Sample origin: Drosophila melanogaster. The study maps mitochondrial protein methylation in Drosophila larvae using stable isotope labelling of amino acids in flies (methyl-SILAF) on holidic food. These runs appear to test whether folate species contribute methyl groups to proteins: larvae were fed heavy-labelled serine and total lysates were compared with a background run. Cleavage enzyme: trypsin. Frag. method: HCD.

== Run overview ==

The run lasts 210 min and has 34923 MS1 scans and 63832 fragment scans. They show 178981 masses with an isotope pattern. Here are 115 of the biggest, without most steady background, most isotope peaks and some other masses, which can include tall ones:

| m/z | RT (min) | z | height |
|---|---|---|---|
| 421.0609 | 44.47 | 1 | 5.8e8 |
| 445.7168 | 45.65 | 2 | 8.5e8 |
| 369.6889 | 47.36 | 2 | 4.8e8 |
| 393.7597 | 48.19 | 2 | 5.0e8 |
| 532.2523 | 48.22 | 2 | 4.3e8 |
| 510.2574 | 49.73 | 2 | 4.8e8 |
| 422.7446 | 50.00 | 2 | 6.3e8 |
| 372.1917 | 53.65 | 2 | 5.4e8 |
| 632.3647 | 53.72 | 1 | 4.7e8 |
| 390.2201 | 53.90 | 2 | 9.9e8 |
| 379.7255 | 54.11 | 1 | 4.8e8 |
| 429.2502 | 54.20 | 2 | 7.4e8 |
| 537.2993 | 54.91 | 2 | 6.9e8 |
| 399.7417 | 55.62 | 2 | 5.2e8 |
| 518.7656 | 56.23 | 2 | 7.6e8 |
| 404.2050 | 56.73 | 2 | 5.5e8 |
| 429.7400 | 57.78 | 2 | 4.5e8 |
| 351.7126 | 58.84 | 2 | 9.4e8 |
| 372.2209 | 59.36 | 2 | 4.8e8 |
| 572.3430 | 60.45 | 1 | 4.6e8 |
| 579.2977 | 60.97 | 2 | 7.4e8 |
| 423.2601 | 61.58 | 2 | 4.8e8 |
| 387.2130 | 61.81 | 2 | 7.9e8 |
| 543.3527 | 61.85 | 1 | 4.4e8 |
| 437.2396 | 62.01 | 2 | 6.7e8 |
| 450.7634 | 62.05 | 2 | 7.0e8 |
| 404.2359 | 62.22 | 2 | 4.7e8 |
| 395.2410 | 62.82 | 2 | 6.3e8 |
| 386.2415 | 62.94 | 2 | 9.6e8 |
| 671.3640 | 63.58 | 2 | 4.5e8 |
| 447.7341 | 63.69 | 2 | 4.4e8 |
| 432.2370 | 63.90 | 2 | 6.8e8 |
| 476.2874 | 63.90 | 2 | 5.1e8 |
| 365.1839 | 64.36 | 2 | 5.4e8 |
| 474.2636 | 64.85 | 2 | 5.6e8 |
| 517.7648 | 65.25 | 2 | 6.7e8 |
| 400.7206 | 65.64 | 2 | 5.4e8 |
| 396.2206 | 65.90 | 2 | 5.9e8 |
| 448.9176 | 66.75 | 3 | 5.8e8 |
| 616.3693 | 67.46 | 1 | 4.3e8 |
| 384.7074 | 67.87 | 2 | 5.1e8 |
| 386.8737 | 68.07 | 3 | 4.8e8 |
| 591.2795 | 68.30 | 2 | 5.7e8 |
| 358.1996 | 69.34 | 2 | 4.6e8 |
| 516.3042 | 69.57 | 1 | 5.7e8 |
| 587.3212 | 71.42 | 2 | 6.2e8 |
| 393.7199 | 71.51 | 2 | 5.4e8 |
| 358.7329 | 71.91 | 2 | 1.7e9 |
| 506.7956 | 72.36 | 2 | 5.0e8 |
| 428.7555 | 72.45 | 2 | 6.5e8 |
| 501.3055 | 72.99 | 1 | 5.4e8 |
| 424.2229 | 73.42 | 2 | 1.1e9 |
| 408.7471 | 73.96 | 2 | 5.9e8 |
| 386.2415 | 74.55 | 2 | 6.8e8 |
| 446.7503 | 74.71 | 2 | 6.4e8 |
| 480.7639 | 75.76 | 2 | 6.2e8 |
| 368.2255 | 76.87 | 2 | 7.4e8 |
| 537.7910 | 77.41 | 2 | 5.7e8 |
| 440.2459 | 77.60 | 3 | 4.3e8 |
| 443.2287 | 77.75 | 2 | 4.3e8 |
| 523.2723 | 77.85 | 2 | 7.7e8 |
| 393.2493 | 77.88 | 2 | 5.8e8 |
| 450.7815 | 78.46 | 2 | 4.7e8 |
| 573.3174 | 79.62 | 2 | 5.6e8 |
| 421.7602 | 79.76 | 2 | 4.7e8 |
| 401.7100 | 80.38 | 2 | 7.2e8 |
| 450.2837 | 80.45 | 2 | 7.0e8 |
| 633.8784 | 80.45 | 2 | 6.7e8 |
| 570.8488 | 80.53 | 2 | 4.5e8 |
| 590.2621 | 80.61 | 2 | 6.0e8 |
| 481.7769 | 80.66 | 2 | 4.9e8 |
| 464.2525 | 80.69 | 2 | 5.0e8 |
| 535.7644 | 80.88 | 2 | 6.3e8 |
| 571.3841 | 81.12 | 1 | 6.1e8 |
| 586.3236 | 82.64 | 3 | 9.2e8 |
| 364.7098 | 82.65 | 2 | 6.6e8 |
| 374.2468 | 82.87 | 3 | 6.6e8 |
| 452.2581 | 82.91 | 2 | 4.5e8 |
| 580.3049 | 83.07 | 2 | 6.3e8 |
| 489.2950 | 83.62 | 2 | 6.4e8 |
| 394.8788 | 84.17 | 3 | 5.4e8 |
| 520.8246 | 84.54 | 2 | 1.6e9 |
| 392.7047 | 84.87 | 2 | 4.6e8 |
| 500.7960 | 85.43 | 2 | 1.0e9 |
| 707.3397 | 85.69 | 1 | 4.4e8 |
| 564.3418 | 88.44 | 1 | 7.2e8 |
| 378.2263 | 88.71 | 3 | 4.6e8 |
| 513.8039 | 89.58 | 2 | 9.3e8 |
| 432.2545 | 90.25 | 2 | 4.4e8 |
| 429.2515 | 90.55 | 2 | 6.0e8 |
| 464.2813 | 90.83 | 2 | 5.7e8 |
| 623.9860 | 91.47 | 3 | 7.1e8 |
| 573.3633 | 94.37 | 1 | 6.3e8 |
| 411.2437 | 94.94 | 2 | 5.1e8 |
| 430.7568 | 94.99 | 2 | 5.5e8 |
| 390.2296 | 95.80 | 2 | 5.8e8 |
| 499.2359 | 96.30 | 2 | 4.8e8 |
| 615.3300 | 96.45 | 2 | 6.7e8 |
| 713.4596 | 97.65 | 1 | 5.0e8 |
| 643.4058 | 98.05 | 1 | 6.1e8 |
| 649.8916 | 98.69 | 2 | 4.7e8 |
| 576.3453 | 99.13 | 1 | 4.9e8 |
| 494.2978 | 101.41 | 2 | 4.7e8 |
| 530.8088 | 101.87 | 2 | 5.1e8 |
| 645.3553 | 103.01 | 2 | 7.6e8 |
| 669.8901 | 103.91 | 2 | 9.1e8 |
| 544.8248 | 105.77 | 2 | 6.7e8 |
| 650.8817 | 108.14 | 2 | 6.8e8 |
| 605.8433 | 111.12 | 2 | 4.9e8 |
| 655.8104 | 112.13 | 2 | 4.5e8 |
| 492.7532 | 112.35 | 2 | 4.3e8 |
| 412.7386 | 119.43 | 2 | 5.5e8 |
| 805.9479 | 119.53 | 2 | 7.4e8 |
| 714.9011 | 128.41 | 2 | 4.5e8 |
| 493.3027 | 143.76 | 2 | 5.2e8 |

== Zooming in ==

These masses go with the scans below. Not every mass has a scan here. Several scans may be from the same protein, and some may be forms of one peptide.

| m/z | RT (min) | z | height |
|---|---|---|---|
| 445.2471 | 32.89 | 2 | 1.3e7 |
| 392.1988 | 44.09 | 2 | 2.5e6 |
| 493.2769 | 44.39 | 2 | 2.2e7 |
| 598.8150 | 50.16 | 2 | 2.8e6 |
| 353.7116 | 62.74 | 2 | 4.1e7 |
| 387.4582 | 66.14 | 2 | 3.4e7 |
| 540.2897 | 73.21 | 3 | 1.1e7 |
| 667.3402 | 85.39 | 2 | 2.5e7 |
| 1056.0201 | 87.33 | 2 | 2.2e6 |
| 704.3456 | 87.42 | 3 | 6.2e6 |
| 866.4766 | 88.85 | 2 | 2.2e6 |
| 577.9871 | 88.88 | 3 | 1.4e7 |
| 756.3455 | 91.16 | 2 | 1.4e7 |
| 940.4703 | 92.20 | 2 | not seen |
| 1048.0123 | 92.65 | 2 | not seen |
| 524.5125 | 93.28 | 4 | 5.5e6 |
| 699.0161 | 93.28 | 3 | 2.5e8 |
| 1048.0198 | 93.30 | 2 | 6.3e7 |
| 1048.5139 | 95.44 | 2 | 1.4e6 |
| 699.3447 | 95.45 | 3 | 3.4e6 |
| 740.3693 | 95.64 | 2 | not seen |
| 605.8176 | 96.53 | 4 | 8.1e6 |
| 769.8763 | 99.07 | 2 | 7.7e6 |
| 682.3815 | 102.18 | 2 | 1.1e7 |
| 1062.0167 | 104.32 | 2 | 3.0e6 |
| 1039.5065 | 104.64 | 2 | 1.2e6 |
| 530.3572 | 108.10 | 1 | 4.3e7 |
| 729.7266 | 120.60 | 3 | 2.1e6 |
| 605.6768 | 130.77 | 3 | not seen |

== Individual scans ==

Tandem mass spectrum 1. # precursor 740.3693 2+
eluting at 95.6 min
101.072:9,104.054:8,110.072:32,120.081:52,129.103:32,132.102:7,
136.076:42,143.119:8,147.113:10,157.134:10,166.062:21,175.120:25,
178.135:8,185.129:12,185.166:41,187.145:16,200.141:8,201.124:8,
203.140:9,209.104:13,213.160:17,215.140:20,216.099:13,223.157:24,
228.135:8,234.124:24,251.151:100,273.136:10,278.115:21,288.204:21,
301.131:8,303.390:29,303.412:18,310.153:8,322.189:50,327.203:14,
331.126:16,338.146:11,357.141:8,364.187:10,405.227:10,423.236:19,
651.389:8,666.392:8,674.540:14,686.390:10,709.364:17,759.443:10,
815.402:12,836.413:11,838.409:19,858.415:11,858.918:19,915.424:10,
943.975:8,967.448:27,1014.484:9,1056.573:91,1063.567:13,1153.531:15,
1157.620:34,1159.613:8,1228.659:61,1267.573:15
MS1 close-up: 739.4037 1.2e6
Marked peaks: 709.364 -> y6+; 838.409 -> y7+; 967.448 -> y8+; 1153.531 -> y9+; 1267.573 -> y10+; 213.160 -> b2+; 327.203 -> b3+; 201.124 -> y2-H2O+; 185.166 -> a2+; 136.076 -> immonium Y
Candidates:
1. LVNWEEGNYRVT (probable, 90%)

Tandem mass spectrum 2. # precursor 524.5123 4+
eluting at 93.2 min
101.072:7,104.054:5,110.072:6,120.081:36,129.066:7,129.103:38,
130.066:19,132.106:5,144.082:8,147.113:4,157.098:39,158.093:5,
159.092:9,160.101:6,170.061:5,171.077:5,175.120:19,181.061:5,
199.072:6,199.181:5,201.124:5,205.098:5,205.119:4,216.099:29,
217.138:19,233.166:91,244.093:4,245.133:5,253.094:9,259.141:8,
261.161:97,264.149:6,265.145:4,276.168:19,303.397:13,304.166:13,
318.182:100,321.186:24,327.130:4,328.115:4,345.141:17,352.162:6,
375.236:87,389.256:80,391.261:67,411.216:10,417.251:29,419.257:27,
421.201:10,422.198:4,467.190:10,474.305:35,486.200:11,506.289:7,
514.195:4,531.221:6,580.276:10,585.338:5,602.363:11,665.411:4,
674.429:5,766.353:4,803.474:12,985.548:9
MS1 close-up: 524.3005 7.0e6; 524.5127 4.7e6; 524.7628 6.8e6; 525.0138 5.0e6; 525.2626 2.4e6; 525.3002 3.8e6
Marked peaks: 175.120 -> y1+; 276.168 -> y2+; 375.236 -> y3+; 474.305 -> y4+; 602.363 -> y5+; 985.548 -> y9+; 216.099 -> b2+; 345.141 -> b3+; 531.221 -> b4+; 158.093 -> y1-NH3+; 259.141 -> y2-NH3+; 585.338 -> y5-NH3+; 199.072 -> b2-NH3+; 327.130 -> b3-H2O+; 328.115 -> b3-NH3+; 514.195 -> b4-NH3+; 352.162 -> internal DVH; 467.190 -> internal DVHD; 101.072 -> immonium Q; 110.072 -> immonium H; 159.092 -> immonium W
Candidates:
1. TNEWIDVHDPATNQVVTR (confident, 99%)

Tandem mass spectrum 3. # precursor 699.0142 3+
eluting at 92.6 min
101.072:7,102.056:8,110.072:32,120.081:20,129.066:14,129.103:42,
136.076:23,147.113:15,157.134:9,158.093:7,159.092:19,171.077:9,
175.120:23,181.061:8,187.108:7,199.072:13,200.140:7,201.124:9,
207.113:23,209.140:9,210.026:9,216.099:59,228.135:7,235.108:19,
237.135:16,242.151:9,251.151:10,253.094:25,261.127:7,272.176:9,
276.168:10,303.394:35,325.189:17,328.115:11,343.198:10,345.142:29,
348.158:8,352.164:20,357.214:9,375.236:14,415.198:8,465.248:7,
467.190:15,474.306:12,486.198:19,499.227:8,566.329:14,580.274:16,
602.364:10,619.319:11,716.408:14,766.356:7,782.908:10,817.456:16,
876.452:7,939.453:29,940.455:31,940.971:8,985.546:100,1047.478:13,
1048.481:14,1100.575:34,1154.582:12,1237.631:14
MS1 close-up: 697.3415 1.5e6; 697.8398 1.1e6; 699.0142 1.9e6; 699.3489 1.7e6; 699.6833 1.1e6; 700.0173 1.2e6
The same neutral mass as scan 2, at another charge. Recurring here: that scan's b2+, b3+, y1+, y2+, y3+, y4+, y5+ and y9+.
Marked peaks: 175.120 -> y1+; 276.168 -> y2+; 375.236 -> y3+; 474.306 -> y4+; 602.364 -> y5+; 716.408 -> y6+; 817.456 -> y7+; 985.546 -> y9+; 1100.575 -> y10+; 1237.631 -> y11+; 619.319 -> y11++; 782.908 -> y14++; 216.099 -> b2+; 345.142 -> b3+; 158.093 -> y1-NH3+; 199.072 -> b2-NH3+; 328.115 -> b3-NH3+; 200.140 -> internal QV-CO; 201.124 -> internal VT; 209.140 -> internal VH-CO; 228.135 -> internal QV; 237.135 -> internal VH; 253.094 -> internal HD; 352.164 -> internal DVH; 415.198 -> internal WID; 465.248 -> internal IDVH; 467.190 -> internal DVHD; 101.072 -> immonium Q; 102.056 -> immonium E; 110.072 -> immonium H; 159.092 -> immonium W
Candidates:
1. TNEWIDVHDPATNQVVTR (confident, 99%)

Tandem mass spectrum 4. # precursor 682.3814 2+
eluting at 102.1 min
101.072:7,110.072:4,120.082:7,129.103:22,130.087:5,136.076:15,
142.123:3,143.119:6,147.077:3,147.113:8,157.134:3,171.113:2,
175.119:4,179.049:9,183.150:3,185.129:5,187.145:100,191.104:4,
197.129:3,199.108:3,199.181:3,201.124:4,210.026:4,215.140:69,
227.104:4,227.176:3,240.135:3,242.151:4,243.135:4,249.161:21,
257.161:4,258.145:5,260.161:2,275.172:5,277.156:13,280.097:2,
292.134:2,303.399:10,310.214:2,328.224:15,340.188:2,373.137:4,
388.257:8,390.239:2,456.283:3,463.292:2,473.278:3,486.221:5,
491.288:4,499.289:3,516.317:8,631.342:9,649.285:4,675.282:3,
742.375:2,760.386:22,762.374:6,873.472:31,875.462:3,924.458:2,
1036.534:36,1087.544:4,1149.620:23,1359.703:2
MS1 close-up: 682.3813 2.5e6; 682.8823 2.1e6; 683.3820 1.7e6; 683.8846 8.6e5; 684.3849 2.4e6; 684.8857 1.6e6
Marked peaks: 147.113 -> y1+; 275.172 -> y2+; 388.257 -> y3+; 516.317 -> y4+; 631.342 -> y5+; 760.386 -> y6+; 873.472 -> y7+; 1036.534 -> y8+; 1149.620 -> y9+; 215.140 -> b2+; 328.224 -> b3+; 491.288 -> b4+; 129.103 -> y1-H2O+; 130.087 -> y1-NH3+; 257.161 -> y2-H2O+; 258.145 -> y2-NH3+; 499.289 -> y4-NH3+; 742.375 -> y6-H2O+; 197.129 -> b2-H2O+; 310.214 -> b3-H2O+; 473.278 -> b4-H2O+; 187.145 -> a2+; 463.292 -> a4+; 199.181 -> internal II-CO; 227.176 -> internal II; 242.151 -> internal QL; 243.135 -> internal IE; 249.161 -> internal IY-CO; 277.156 -> internal IY; 373.137 -> internal EDQ; 390.239 -> internal IIY; 486.221 -> internal IEDQ; 101.072 -> immonium Q; 136.076 -> immonium Y
Candidates:
1. TIIYIEDQLQK (confident, 99%)

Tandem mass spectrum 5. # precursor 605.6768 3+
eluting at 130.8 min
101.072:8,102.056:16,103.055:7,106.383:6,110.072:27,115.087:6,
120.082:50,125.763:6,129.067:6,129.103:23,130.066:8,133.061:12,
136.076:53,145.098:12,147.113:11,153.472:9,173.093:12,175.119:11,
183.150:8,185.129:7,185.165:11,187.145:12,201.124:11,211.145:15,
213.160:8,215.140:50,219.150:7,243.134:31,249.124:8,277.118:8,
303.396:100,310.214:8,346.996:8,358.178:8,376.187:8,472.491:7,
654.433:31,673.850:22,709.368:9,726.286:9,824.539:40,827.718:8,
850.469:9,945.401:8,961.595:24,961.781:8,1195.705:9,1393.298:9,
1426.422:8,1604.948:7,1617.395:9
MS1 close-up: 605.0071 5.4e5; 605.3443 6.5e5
Marked peaks: 175.119 -> y1+; 654.433 -> y6+; 824.539 -> y8+; 961.595 -> y9+; 1195.705 -> y11+; 850.469 -> y15++; 243.134 -> b2+; 215.140 -> a2+; 183.150 -> internal LP-CO; 185.165 -> internal VL-CO; 211.145 -> internal LP; 213.160 -> internal VL; 249.124 -> internal EF-CO; 277.118 -> internal EF; 310.214 -> internal LPV; 358.178 -> internal EFV-H2O; 376.187 -> internal EFV; 102.056 -> immonium E; 110.072 -> immonium H; 120.082 -> immonium F; 136.076 -> immonium Y
Candidates:
1. LEEFVAYHGLPVLGLR picked at isotope +2 (probable, 90%)

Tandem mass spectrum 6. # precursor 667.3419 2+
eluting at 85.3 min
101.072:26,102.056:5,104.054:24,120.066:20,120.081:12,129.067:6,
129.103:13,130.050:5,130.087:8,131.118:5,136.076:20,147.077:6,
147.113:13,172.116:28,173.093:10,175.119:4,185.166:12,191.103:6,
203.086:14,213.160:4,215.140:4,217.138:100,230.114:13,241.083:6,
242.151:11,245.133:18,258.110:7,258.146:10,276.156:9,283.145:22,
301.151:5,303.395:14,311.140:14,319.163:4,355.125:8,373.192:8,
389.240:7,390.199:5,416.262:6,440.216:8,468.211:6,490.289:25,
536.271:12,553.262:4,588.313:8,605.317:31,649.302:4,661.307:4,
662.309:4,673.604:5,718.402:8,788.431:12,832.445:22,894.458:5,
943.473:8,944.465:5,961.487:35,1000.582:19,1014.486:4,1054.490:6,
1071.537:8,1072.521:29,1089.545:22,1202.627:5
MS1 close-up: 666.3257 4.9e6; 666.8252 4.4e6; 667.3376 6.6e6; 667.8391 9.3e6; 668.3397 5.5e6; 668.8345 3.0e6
Marked peaks: 147.113 -> y1+; 276.156 -> y2+; 389.240 -> y3+; 490.289 -> y4+; 605.317 -> y5+; 718.402 -> y6+; 832.445 -> y7+; 961.487 -> y8+; 1089.545 -> y9+; 1202.627 -> y10+; 245.133 -> b2+; 373.192 -> b3+; 129.103 -> y1-H2O+; 130.087 -> y1-NH3+; 258.146 -> y2-H2O+; 943.473 -> y8-H2O+; 944.465 -> y8-NH3+; 1071.537 -> y9-H2O+; 1072.521 -> y9-NH3+; 536.271 -> y9-H2O++; 217.138 -> a2+; 215.140 -> internal TL; 230.114 -> internal QE-CO; 242.151 -> internal LQ; 258.110 -> internal QE; 101.072 -> immonium Q; 102.056 -> immonium E; 104.054 -> immonium M
Candidates:
1. MLQENIDTLEK (confident, 99%)

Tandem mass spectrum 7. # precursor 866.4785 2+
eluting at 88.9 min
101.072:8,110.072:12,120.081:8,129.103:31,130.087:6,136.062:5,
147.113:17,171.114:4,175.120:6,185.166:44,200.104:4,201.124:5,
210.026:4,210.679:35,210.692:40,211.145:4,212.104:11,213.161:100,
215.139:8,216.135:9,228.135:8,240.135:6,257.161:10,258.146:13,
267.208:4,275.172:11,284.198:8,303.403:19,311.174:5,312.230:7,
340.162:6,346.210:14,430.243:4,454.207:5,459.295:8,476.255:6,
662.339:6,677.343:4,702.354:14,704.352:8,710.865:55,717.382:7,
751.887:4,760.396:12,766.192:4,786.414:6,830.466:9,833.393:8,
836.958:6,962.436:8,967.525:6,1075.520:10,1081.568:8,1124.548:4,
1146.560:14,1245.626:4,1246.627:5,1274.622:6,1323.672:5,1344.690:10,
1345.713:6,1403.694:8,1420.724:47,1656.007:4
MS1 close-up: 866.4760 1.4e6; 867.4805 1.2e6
Marked peaks: 147.113 -> y1+; 275.172 -> y2+; 346.210 -> y3+; 459.295 -> y4+; 717.382 -> y6+; 830.466 -> y7+; 967.525 -> y8+; 1081.568 -> y9+; 1323.672 -> y11+; 662.339 -> y11++; 1420.724 -> y12+; 710.865 -> y12++; 760.396 -> y13++; 213.161 -> b2+; 312.230 -> b3+; 129.103 -> y1-H2O+; 130.087 -> y1-NH3+; 257.161 -> y2-H2O+; 258.146 -> y2-NH3+; 1403.694 -> y12-NH3+; 702.354 -> y12-NH3++; 751.887 -> y13-NH3++; 185.166 -> a2+; 200.104 -> internal AQ; 212.104 -> internal PN; 311.174 -> internal VPN; 340.162 -> internal PNQ; 454.207 -> internal PNQN; 704.352 -> internal PNQNHL; 101.072 -> immonium Q; 110.072 -> immonium H
Candidates:
1. LVVPNQNHLEELAQK (confident, 99%)

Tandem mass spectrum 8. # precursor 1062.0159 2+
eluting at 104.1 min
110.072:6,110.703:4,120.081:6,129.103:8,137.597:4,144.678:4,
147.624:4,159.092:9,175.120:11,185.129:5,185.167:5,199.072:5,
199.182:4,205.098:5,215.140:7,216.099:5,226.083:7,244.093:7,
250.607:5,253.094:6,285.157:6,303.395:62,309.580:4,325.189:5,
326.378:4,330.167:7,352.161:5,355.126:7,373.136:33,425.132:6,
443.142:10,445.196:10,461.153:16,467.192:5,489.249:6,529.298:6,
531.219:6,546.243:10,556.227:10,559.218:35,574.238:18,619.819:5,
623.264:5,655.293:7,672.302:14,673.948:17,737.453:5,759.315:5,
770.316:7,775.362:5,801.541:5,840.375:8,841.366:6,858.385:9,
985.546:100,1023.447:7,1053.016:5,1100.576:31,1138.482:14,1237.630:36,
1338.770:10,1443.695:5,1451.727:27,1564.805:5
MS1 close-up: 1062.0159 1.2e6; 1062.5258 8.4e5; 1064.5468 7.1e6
Marked peaks: 175.120 -> y1+; 985.546 -> y9+; 1100.576 -> y10+; 1237.630 -> y11+; 1451.727 -> y13+; 1564.805 -> y14+; 244.093 -> b2+; 373.136 -> b3+; 559.218 -> b4+; 672.302 -> b5+; 1023.447 -> b8+; 1138.482 -> b9+; 226.083 -> b2-H2O+; 355.126 -> b3-H2O+; 216.099 -> a2+; 531.219 -> a4+; 1053.016 -> parent-H2O++; 253.094 -> internal HD; 352.161 -> internal DVH; 467.192 -> internal DVHD; 110.072 -> immonium H; 159.092 -> immonium W
Candidates:
1. (fo)-TNEWIDVHDPATNQVVTR (unlikely, 35%)

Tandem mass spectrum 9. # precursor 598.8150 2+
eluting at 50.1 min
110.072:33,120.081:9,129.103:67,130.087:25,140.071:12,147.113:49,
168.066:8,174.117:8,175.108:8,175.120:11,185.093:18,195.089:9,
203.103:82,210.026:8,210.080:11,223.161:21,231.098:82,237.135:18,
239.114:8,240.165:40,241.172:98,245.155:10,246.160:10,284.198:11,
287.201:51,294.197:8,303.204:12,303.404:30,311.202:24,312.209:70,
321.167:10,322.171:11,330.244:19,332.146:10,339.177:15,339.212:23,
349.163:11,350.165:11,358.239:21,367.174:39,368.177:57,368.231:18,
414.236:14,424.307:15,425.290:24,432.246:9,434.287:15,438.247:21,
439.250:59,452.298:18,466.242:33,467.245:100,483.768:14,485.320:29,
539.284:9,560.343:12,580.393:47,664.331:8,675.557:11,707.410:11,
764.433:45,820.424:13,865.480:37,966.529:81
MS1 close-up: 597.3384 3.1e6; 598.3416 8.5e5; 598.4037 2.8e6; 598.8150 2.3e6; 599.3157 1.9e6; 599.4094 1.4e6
Marked peaks: 147.113 -> y1+; 303.204 -> y3+; 432.246 -> y4+; 560.343 -> y5+; 707.410 -> y6+; 764.433 -> y7+; 865.480 -> y8+; 966.529 -> y9+; 483.768 -> y9++; 231.098 -> b2+; 332.146 -> b3+; 129.103 -> y1-H2O+; 130.087 -> y1-NH3+; 414.236 -> y4-H2O+; 539.284 -> y10-H2O++; 203.103 -> a2+; 120.081 -> immonium F
Candidates:
1. TETTGFKEGVK (confident, 99%)

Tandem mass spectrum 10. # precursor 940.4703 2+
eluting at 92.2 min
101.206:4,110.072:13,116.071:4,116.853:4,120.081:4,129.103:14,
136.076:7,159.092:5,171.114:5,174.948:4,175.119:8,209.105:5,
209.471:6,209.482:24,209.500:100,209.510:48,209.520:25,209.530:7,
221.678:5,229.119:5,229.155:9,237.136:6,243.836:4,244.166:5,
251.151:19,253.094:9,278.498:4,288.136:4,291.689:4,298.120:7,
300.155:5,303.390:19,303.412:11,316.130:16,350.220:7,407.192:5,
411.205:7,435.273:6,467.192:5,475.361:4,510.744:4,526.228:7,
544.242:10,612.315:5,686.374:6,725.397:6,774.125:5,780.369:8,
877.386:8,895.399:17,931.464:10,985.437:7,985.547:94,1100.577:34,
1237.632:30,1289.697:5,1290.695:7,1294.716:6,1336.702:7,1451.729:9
Compared with scan 2, the neutral mass is about 215.09 Da lighter. Recurring here: scan 2's y1+ and y9+. Shifted by that mass: that scan's b4+ to 316.130 (b2+ here).
Marked peaks: 175.119 -> y1+; 985.547 -> y9+; 1100.577 -> y10+; 1237.632 -> y11+; 1336.702 -> y12+; 1451.729 -> y13+; 316.130 -> b2+; 544.242 -> b4+; 780.369 -> b6+; 895.399 -> b7+; 298.120 -> b2-H2O+; 411.205 -> b3-H2O+; 526.228 -> b4-H2O+; 877.386 -> b7-H2O+; 288.136 -> a2+; 931.464 -> parent-H2O++; 467.192 -> internal DVHD; 110.072 -> immonium H; 159.092 -> immonium W
Candidates:
1. EWIDVHDPATNQVVTR (probable, 90%)

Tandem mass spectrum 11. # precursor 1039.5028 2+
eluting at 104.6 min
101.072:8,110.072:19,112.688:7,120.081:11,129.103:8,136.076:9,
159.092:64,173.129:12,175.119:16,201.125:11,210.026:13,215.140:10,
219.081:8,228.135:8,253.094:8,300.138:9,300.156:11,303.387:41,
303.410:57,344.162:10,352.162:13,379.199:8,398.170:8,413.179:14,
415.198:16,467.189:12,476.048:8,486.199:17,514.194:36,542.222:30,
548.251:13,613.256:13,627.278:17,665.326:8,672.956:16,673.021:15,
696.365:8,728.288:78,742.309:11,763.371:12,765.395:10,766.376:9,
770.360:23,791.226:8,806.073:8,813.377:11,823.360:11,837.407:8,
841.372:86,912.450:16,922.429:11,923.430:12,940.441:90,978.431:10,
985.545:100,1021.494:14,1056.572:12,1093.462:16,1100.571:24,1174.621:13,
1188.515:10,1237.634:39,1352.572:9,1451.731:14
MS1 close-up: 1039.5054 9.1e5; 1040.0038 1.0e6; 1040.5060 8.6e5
Marked peaks: 175.119 -> y1+; 985.545 -> y9+; 1100.571 -> y10+; 1237.634 -> y11+; 1451.731 -> y13+; 514.194 -> b4+; 627.278 -> b5+; 742.309 -> b6+; 841.372 -> b7+; 978.431 -> b8+; 1093.462 -> b9+; 823.360 -> b7-H2O+; 486.199 -> a4+; 813.377 -> a7+; 352.162 -> internal DVH; 415.198 -> internal WID; 467.189 -> internal DVHD; 101.072 -> immonium Q; 110.072 -> immonium H; 159.092 -> immonium W
Candidates:
1. TN(-nh3)EWIDVHDPATNQVVTR (unlikely, 35%)

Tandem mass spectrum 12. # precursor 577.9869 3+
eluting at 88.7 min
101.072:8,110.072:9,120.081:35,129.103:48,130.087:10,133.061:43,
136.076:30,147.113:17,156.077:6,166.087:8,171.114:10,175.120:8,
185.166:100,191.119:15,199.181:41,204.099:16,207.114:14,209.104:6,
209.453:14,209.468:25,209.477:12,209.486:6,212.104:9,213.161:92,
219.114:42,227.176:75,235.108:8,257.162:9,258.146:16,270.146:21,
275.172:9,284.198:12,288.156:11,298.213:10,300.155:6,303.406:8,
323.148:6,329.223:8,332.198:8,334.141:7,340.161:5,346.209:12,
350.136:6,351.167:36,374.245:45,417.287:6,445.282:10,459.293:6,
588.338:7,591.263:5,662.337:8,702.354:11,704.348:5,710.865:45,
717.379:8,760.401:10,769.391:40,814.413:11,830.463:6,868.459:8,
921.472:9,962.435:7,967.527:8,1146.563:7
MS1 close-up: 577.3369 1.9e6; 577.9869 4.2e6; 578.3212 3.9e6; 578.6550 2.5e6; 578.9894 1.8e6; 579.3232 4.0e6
The same neutral mass as scan 7, in a different charge state and at about the same time. Recurring here: that scan's y3+, y4+, y6+, y7+, y8+, y11++, y12++ and y13++.
Marked peaks: 147.113 -> y1+; 275.172 -> y2+; 346.209 -> y3+; 459.293 -> y4+; 588.338 -> y5+; 717.379 -> y6+; 830.463 -> y7+; 967.527 -> y8+; 662.337 -> y11++; 710.865 -> y12++; 760.401 -> y13++; 213.161 -> b2+; 129.103 -> y1-H2O+; 130.087 -> y1-NH3+; 257.162 -> y2-H2O+; 258.146 -> y2-NH3+; 702.354 -> y12-NH3++; 185.166 -> a2+; 340.161 -> internal PNQ; 591.263 -> internal PNQNH; 704.348 -> internal PNQNHL; 101.072 -> immonium Q; 110.072 -> immonium H
Candidates:
1. LVVPNQNHLEELAQK (confident, 99%)

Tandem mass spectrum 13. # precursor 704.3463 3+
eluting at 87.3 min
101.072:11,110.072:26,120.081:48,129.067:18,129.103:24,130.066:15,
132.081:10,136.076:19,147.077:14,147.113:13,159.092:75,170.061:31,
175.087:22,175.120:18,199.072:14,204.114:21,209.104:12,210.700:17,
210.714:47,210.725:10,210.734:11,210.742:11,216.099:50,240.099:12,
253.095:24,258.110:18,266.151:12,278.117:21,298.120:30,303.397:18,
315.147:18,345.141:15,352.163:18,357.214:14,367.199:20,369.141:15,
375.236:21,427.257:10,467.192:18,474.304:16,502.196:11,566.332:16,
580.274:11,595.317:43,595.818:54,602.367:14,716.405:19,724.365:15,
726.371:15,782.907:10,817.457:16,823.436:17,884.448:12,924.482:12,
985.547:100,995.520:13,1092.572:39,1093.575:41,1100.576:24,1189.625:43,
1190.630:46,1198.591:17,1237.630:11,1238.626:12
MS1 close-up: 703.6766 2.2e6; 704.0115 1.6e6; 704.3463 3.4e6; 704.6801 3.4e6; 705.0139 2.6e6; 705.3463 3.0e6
Compared with scan 3, this peptide measures about 16.00 Da heavier. Shared peaks include that scan's y4+, y5+, y6+, y7+, y9+, y10+, y11+ and y14++.
Marked peaks: 175.120 -> y1+; 375.236 -> y3+; 474.304 -> y4+; 602.367 -> y5+; 716.405 -> y6+; 817.457 -> y7+; 985.547 -> y9+; 1100.576 -> y10+; 1237.630 -> y11+; 726.371 -> y13++; 782.907 -> y14++; 216.099 -> b2+; 345.141 -> b3+; 199.072 -> b2-NH3+; 352.163 -> internal DVH; 467.192 -> internal DVHD; 101.072 -> immonium Q; 110.072 -> immonium H; 159.092 -> immonium W; 1238.626 -> y11+ M+1
Candidates:
1. TNEW(ox)IDVHDPATNQVVTR (probable, 90%)

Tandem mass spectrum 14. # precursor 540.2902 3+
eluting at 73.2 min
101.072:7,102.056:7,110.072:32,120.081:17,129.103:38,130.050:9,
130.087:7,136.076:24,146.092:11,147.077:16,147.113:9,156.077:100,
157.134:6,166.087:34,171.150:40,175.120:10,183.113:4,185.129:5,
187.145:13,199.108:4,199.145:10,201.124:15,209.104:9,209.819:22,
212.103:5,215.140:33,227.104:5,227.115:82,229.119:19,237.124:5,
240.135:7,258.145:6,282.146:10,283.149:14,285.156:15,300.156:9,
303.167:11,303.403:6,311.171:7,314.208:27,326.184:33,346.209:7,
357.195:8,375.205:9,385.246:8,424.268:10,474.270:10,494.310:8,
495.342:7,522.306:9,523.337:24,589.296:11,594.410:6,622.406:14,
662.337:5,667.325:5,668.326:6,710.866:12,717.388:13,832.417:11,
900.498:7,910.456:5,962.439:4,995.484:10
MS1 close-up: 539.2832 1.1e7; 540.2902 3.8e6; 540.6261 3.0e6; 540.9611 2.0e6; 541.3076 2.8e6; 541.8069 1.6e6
Relative to scan 12, this peptide measures about 113.09 Da lighter. The peaks in common include scan 12's y1+, y3+, y6+, y11++ and y12++.
Marked peaks: 147.113 -> y1+; 346.209 -> y3+; 717.388 -> y6+; 662.337 -> y11++; 710.866 -> y12++; 199.145 -> b2+; 129.103 -> y1-H2O+; 130.087 -> y1-NH3+; 258.145 -> y2-NH3+; 171.150 -> a2+; 101.072 -> immonium Q; 102.056 -> immonium E; 110.072 -> immonium H
Candidates:
1. VVPNQNHLEELAQK (likely, 80%)

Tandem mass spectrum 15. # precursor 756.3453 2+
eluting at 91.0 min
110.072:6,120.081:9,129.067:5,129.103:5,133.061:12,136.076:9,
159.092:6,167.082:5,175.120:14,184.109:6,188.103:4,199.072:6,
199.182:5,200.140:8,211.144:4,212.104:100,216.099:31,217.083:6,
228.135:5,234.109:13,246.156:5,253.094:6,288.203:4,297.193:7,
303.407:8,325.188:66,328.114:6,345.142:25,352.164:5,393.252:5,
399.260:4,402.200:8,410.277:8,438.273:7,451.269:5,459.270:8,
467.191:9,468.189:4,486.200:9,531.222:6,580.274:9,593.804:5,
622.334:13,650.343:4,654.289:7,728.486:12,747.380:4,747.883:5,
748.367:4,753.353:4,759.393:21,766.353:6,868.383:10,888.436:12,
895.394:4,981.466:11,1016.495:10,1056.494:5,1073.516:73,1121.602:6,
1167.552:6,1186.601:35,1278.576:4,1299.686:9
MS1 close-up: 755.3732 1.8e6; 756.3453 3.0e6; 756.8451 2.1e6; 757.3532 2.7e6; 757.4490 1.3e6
Compared with scan 2, the neutral mass is about 583.34 Da lighter. Shared peaks include scan 2's b2+, b3+ and b4+. Shifted by that mass: that scan's y9+ to 402.200 (y4+ here).
Marked peaks: 133.061 -> y1+; 234.109 -> y2+; 402.200 -> y4+; 654.289 -> y6+; 753.353 -> y7+; 868.383 -> y8+; 981.466 -> y9+; 1167.552 -> y10+; 216.099 -> b2+; 345.142 -> b3+; 531.222 -> b4+; 1278.576 -> b11+; 217.083 -> y2-NH3+; 199.072 -> b2-NH3+; 328.114 -> b3-NH3+; 188.103 -> a2+; 352.164 -> internal DVH; 467.191 -> internal DVHD; 110.072 -> immonium H; 159.092 -> immonium W
Candidates:
1. TNEWIDVHDPATN (confident, 99%)

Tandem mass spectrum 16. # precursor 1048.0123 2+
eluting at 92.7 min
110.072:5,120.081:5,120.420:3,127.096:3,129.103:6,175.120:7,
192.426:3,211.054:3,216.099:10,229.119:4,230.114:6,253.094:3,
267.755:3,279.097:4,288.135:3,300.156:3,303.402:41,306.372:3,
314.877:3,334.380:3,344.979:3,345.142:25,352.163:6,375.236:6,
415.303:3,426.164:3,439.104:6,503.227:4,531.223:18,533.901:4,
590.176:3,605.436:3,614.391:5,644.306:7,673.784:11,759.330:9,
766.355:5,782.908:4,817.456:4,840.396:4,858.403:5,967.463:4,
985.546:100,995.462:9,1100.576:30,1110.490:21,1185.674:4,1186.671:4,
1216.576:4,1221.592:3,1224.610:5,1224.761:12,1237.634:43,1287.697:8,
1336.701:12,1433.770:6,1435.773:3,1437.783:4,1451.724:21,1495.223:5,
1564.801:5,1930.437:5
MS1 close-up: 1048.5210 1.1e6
Same neutral mass as scan 2, in a different charge state. Shared peaks include scan 2's b2+, b3+, b4+, y1+, y3+ and y9+.
Marked peaks: 175.120 -> y1+; 375.236 -> y3+; 817.456 -> y7+; 985.546 -> y9+; 1100.576 -> y10+; 1237.634 -> y11+; 1336.701 -> y12+; 1451.724 -> y13+; 1564.801 -> y14+; 782.908 -> y14++; 216.099 -> b2+; 345.142 -> b3+; 531.223 -> b4+; 644.306 -> b5+; 759.330 -> b6+; 858.403 -> b7+; 995.462 -> b8+; 1110.490 -> b9+; 840.396 -> b7-H2O+; 503.227 -> a4+; 967.463 -> a8+; 229.119 -> internal ID; 253.094 -> internal HD; 352.163 -> internal DVH; 110.072 -> immonium H
Candidates:
1. TNEWIDVHDPATNQVVTR (probable, 90%)

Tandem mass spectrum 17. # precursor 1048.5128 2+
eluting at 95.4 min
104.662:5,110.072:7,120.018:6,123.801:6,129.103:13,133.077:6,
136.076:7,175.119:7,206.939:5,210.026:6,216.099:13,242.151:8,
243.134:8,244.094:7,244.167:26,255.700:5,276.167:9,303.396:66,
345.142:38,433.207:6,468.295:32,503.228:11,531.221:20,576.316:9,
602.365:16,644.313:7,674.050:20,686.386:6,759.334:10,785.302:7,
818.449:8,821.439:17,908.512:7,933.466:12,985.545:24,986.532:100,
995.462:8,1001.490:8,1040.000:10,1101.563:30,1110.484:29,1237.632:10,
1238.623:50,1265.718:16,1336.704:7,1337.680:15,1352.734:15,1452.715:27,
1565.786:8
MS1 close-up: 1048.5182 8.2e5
Against scan 3, the neutral mass is about 0.99 Da heavier. The peaks in common include that scan's b2+, b3+, y1+, y2+ and y5+. Moved by the same mass: that scan's y7+ to 818.449, y9+ to 986.532, y10+ to 1101.563, y11+ to 1238.623.
Marked peaks: 175.119 -> y1+; 276.167 -> y2+; 602.365 -> y5+; 818.449 -> y7+; 986.532 -> y9+; 1101.563 -> y10+; 1238.623 -> y11+; 1337.680 -> y12+; 1452.715 -> y13+; 1565.786 -> y14+; 216.099 -> b2+; 345.142 -> b3+; 531.221 -> b4+; 644.313 -> b5+; 759.334 -> b6+; 995.462 -> b8+; 1110.484 -> b9+; 503.228 -> a4+; 1040.000 -> parent-NH3++; 244.094 -> internal NE; 110.072 -> immonium H
Candidates:
1. TNEWIDVHDPATN(deam)QVVTR (confident, 98%)

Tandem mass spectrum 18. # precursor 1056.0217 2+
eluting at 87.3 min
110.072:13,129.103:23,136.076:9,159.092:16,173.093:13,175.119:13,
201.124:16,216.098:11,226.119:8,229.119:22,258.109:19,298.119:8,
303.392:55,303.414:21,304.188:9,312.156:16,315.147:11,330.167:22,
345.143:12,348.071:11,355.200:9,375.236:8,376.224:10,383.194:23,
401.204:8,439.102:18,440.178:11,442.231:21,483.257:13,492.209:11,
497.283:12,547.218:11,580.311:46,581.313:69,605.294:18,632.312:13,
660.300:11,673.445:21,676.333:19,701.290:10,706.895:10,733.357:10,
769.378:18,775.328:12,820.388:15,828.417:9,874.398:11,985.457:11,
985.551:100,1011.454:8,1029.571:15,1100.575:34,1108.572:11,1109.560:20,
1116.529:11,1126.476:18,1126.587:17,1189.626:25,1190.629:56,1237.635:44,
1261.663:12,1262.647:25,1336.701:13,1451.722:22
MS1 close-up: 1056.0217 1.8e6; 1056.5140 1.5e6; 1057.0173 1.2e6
Same neutral mass as scan 13, at another charge and at about the same time. The peaks in common include scan 13's b2+, b3+, y1+, y3+, y9+, y10+ and y11+.
Marked peaks: 175.119 -> y1+; 375.236 -> y3+; 985.551 -> y9+; 1100.575 -> y10+; 1237.635 -> y11+; 1336.701 -> y12+; 1451.722 -> y13+; 216.098 -> b2+; 345.143 -> b3+; 547.218 -> b4+; 660.300 -> b5+; 775.328 -> b6+; 874.398 -> b7+; 1011.454 -> b8+; 1126.476 -> b9+; 110.072 -> immonium H; 159.092 -> immonium W
Candidates:
1. TNEW(ox)IDVHDPATNQVVTR (probable, 90%)

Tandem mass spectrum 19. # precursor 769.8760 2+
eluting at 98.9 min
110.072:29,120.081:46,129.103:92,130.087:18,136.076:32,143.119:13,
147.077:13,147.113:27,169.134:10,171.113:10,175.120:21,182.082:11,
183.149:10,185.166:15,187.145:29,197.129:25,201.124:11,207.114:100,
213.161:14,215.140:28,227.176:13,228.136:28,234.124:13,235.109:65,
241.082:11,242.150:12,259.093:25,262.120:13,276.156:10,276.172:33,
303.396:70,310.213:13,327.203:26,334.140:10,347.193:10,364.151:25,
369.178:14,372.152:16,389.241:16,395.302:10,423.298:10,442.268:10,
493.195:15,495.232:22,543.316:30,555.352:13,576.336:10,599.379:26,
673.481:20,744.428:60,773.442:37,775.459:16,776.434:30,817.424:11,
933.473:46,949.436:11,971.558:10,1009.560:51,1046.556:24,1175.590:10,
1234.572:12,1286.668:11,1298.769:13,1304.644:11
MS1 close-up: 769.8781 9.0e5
Marked peaks: 147.113 -> y1+; 276.156 -> y2+; 389.241 -> y3+; 599.379 -> y5+; 773.442 -> y7+; 933.473 -> y8+; 1046.556 -> y9+; 1175.590 -> y10+; 1304.644 -> y11+; 235.109 -> b2+; 364.151 -> b3+; 493.195 -> b4+; 129.103 -> y1-H2O+; 130.087 -> y1-NH3+; 207.114 -> a2+; 120.081 -> immonium F
Candidates:
1. SFEELC(cam)SSPIIEK (confident, 99%)

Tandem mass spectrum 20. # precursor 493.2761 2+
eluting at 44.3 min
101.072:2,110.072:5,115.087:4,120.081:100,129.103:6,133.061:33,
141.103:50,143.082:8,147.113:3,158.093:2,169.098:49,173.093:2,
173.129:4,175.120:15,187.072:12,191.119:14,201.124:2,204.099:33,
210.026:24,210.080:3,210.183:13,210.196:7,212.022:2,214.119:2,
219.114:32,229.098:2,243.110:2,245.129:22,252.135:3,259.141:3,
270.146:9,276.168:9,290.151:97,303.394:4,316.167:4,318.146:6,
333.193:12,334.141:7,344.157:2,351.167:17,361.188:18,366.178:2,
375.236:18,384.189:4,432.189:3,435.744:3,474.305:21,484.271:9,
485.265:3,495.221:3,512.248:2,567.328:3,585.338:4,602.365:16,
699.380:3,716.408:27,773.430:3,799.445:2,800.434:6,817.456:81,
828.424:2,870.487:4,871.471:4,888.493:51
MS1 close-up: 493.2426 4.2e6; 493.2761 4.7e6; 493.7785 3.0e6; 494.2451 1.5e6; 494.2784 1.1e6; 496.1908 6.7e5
Relative to scan 16, the neutral mass is about 1109.47 Da lighter. Recurring here: that scan's y1+, y3+ and y7+.
Marked peaks: 175.120 -> y1+; 276.168 -> y2+; 375.236 -> y3+; 474.305 -> y4+; 602.365 -> y5+; 716.408 -> y6+; 817.456 -> y7+; 888.493 -> y8+; 169.098 -> b2+; 270.146 -> b3+; 384.189 -> b4+; 512.248 -> b5+; 158.093 -> y1-NH3+; 259.141 -> y2-NH3+; 585.338 -> y5-NH3+; 699.380 -> y6-NH3+; 799.445 -> y7-H2O+; 800.434 -> y7-NH3+; 870.487 -> y8-H2O+; 871.471 -> y8-NH3+; 435.744 -> y8-H2O++; 252.135 -> b3-H2O+; 366.178 -> b4-H2O+; 495.221 -> b5-NH3+; 141.103 -> a2+; 484.271 -> parent-H2O++; 173.093 -> internal AT; 173.129 -> internal VT-CO; 201.124 -> internal VT; 243.110 -> internal NQ; 344.157 -> internal TNQ; 101.072 -> immonium Q
Candidates:
1. PATNQVVTR (confident, 99%)

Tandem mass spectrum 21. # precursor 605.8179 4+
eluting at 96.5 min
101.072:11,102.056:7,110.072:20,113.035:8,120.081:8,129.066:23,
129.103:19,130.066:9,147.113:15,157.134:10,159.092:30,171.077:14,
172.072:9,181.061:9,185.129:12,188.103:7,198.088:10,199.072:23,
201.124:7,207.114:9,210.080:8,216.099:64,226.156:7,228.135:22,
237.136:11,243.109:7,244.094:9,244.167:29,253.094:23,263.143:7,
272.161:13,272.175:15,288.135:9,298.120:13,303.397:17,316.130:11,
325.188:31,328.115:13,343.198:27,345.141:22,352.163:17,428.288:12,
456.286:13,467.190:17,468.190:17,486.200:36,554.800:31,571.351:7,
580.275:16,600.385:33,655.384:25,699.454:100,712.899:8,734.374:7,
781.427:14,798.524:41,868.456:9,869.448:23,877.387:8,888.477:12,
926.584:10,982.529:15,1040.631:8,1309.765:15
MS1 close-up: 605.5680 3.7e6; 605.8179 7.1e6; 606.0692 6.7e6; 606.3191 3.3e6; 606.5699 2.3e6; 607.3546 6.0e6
Marked peaks: 147.113 -> y1+; 244.167 -> y2+; 600.385 -> y5+; 699.454 -> y6+; 798.524 -> y7+; 926.584 -> y8+; 1040.631 -> y9+; 1309.765 -> y12+; 655.384 -> y12++; 712.899 -> y13++; 781.427 -> y14++; 888.477 -> y16++; 216.099 -> b2+; 345.141 -> b3+; 129.103 -> y1-H2O+; 226.156 -> y2-H2O+; 198.088 -> b2-H2O+; 199.072 -> b2-NH3+; 328.115 -> b3-NH3+; 188.103 -> a2+; 201.124 -> internal VT; 228.135 -> internal QV; 237.136 -> internal VH; 243.109 -> internal NQ; 244.094 -> internal NE; 253.094 -> internal HD; 288.135 -> internal EW-CO; 298.120 -> internal EW-H2O; 316.130 -> internal EW; 352.163 -> internal DVH; 467.190 -> internal DVHD; 101.072 -> immonium Q; 102.056 -> immonium E; 110.072 -> immonium H; 159.092 -> immonium W
Candidates:
1. TNEWIDVHDPATNQVVTRVPK picked at isotope +1 (confident, 99%)

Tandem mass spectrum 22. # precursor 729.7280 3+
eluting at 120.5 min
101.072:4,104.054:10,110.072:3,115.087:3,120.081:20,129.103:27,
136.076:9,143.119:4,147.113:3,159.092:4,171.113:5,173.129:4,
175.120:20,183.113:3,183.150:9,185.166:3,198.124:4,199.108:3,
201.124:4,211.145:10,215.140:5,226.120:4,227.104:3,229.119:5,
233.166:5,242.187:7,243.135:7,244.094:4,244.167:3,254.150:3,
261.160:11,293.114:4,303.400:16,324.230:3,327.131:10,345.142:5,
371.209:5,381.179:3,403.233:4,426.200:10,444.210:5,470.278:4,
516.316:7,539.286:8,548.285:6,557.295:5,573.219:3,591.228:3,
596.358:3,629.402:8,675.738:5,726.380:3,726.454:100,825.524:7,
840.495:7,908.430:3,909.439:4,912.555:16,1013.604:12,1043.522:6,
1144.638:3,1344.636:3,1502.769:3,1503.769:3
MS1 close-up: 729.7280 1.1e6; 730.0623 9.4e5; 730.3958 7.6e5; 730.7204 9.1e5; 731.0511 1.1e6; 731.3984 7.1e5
Marked peaks: 175.120 -> y1+; 403.233 -> y3+; 516.316 -> y4+; 629.402 -> y5+; 726.454 -> y6+; 825.524 -> y7+; 912.555 -> y8+; 1013.604 -> y9+; 1144.638 -> y10+; 1502.769 -> y13+; 244.094 -> b3+; 345.142 -> b4+; 444.210 -> b5+; 557.295 -> b6+; 1043.522 -> b10+; 327.131 -> b4-H2O+; 426.200 -> b5-H2O+; 539.286 -> b6-H2O+; 1344.636 -> b13-H2O+; 171.113 -> internal PT-CO; 173.129 -> internal TV-CO; 183.113 -> internal TV-H2O; 183.150 -> internal PL-CO; 199.108 -> internal PT; 201.124 -> internal TV; 211.145 -> internal PL; 229.119 -> internal LD; 242.187 -> internal LK; 324.230 -> internal PLI; 591.228 -> internal PTC(cam)MT; 104.054 -> immonium M; 1503.769 -> y13+ M+1
Candidates:
1. GDATVLKPTC(cam)MTSVPLILDR (confident, 99%)

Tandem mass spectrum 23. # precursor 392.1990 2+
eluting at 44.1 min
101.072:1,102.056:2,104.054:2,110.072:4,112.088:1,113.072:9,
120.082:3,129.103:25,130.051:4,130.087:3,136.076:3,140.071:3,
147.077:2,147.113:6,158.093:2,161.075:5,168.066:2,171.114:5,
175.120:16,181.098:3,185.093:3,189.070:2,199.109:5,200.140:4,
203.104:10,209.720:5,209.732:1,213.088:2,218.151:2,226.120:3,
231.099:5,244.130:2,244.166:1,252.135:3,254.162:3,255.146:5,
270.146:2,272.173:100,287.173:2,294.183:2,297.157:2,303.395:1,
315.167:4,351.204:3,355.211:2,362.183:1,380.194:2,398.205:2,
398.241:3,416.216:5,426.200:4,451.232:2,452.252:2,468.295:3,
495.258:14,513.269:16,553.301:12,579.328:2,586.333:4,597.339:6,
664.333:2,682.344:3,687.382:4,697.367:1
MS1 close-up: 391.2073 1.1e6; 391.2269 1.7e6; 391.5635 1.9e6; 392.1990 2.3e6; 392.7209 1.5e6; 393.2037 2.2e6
Relative to scan 9, this peptide measures about 413.23 Da lighter. Recurring here: that scan's b2+ and y1+. Moved by the same mass: that scan's y6+ to 294.183 (y2+ here), y7+ to 351.204 (y3+ here), y8+ to 452.252 (y4+ here), y9+ to 553.301 (y5+ here).
Marked peaks: 147.113 -> y1+; 294.183 -> y2+; 351.204 -> y3+; 452.252 -> y4+; 553.301 -> y5+; 682.344 -> y6+; 231.099 -> b2+; 129.103 -> y1-H2O+; 130.087 -> y1-NH3+; 664.333 -> y6-H2O+; 213.088 -> b2-H2O+; 203.104 -> a2+; 102.056 -> immonium E; 120.082 -> immonium F
Candidates:
1. TETTGFK (probable, 90%)

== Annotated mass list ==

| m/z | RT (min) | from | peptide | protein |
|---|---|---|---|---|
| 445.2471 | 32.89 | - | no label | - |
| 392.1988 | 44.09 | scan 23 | TETTGFK | Acsl |
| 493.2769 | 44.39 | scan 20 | PATNQVVTR | CG17896 |
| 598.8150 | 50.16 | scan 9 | TETTGFKEGVK | Acsl |
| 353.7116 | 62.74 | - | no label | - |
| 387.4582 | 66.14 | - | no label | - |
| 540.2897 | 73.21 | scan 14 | VVPNQNHLEELAQK (uncertain) | Acsl, if the peptide is right |
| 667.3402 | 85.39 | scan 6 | MLQENIDTLEK | Acsl |
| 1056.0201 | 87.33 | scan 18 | TNEW(ox)IDVHDPATNQVVTR | CG17896 |
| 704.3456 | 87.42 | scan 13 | TNEW(ox)IDVHDPATNQVVTR | CG17896 |
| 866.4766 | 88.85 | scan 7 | LVVPNQNHLEELAQK | Acsl |
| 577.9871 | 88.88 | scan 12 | LVVPNQNHLEELAQK | Acsl |
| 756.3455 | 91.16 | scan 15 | TNEWIDVHDPATN | CG17896 |
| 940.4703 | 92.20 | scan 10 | EWIDVHDPATNQVVTR | CG17896 |
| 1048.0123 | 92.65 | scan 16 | TNEWIDVHDPATNQVVTR | CG17896 |
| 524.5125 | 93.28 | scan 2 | TNEWIDVHDPATNQVVTR | CG17896 |
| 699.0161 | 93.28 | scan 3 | TNEWIDVHDPATNQVVTR | CG17896 |
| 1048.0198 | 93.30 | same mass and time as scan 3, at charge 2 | TNEWIDVHDPATNQVVTR | CG17896 |
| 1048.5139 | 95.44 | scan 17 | TNEWIDVHDPATN(deam)QVVTR | CG17896 |
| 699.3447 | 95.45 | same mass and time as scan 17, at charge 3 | TNEWIDVHDPATN(deam)QVVTR | CG17896 |
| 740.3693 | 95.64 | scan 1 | LVNWEEGNYRVT | Acsl |
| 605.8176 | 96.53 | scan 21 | TNEWIDVHDPATNQVVTRVPK picked at isotope +1 | CG17896 |
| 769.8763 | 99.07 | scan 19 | SFEELC(cam)SSPIIEK | Acsl |
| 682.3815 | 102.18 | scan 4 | TIIYIEDQLQK | Acsl |
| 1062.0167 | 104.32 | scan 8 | (fo)-TNEWIDVHDPATNQVVTR (only a guess) | CG17896, if the peptide is right |
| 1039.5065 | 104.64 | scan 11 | TN(-nh3)EWIDVHDPATNQVVTR (only a guess) | CG17896, if the peptide is right |
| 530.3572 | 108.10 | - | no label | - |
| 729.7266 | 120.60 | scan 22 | GDATVLKPTC(cam)MTSVPLILDR | Acsl |
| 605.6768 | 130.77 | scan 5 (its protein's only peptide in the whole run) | LEEFVAYHGLPVLGLR picked at isotope +2 | CG2200 (rests on one peptide) |

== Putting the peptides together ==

- Scans 1, 4, 6, 7, 9, 12, 19, 22 and 23: 8 peptides of long-chain-fatty-acid--CoA ligase (Acsl, A0A0B4KFE4). These scans cover residues 92-102, 244-265, 379-398, 517-528, 632-646 and 653-665 of its 728 residues. Scan 14 may belong here too.
- Scans 2, 3, 10, 13, 15, 16, 17, 18, 20 and 21: 5 peptides of Probable methylmalonate-semialdehyde/malonate-semialdehyde dehydrogenase [acylating], mitochondrial (CG17896, Q7KW39). These scans cover residues 39-59 of its 520 residues. Scans 8 and 11 may belong here too.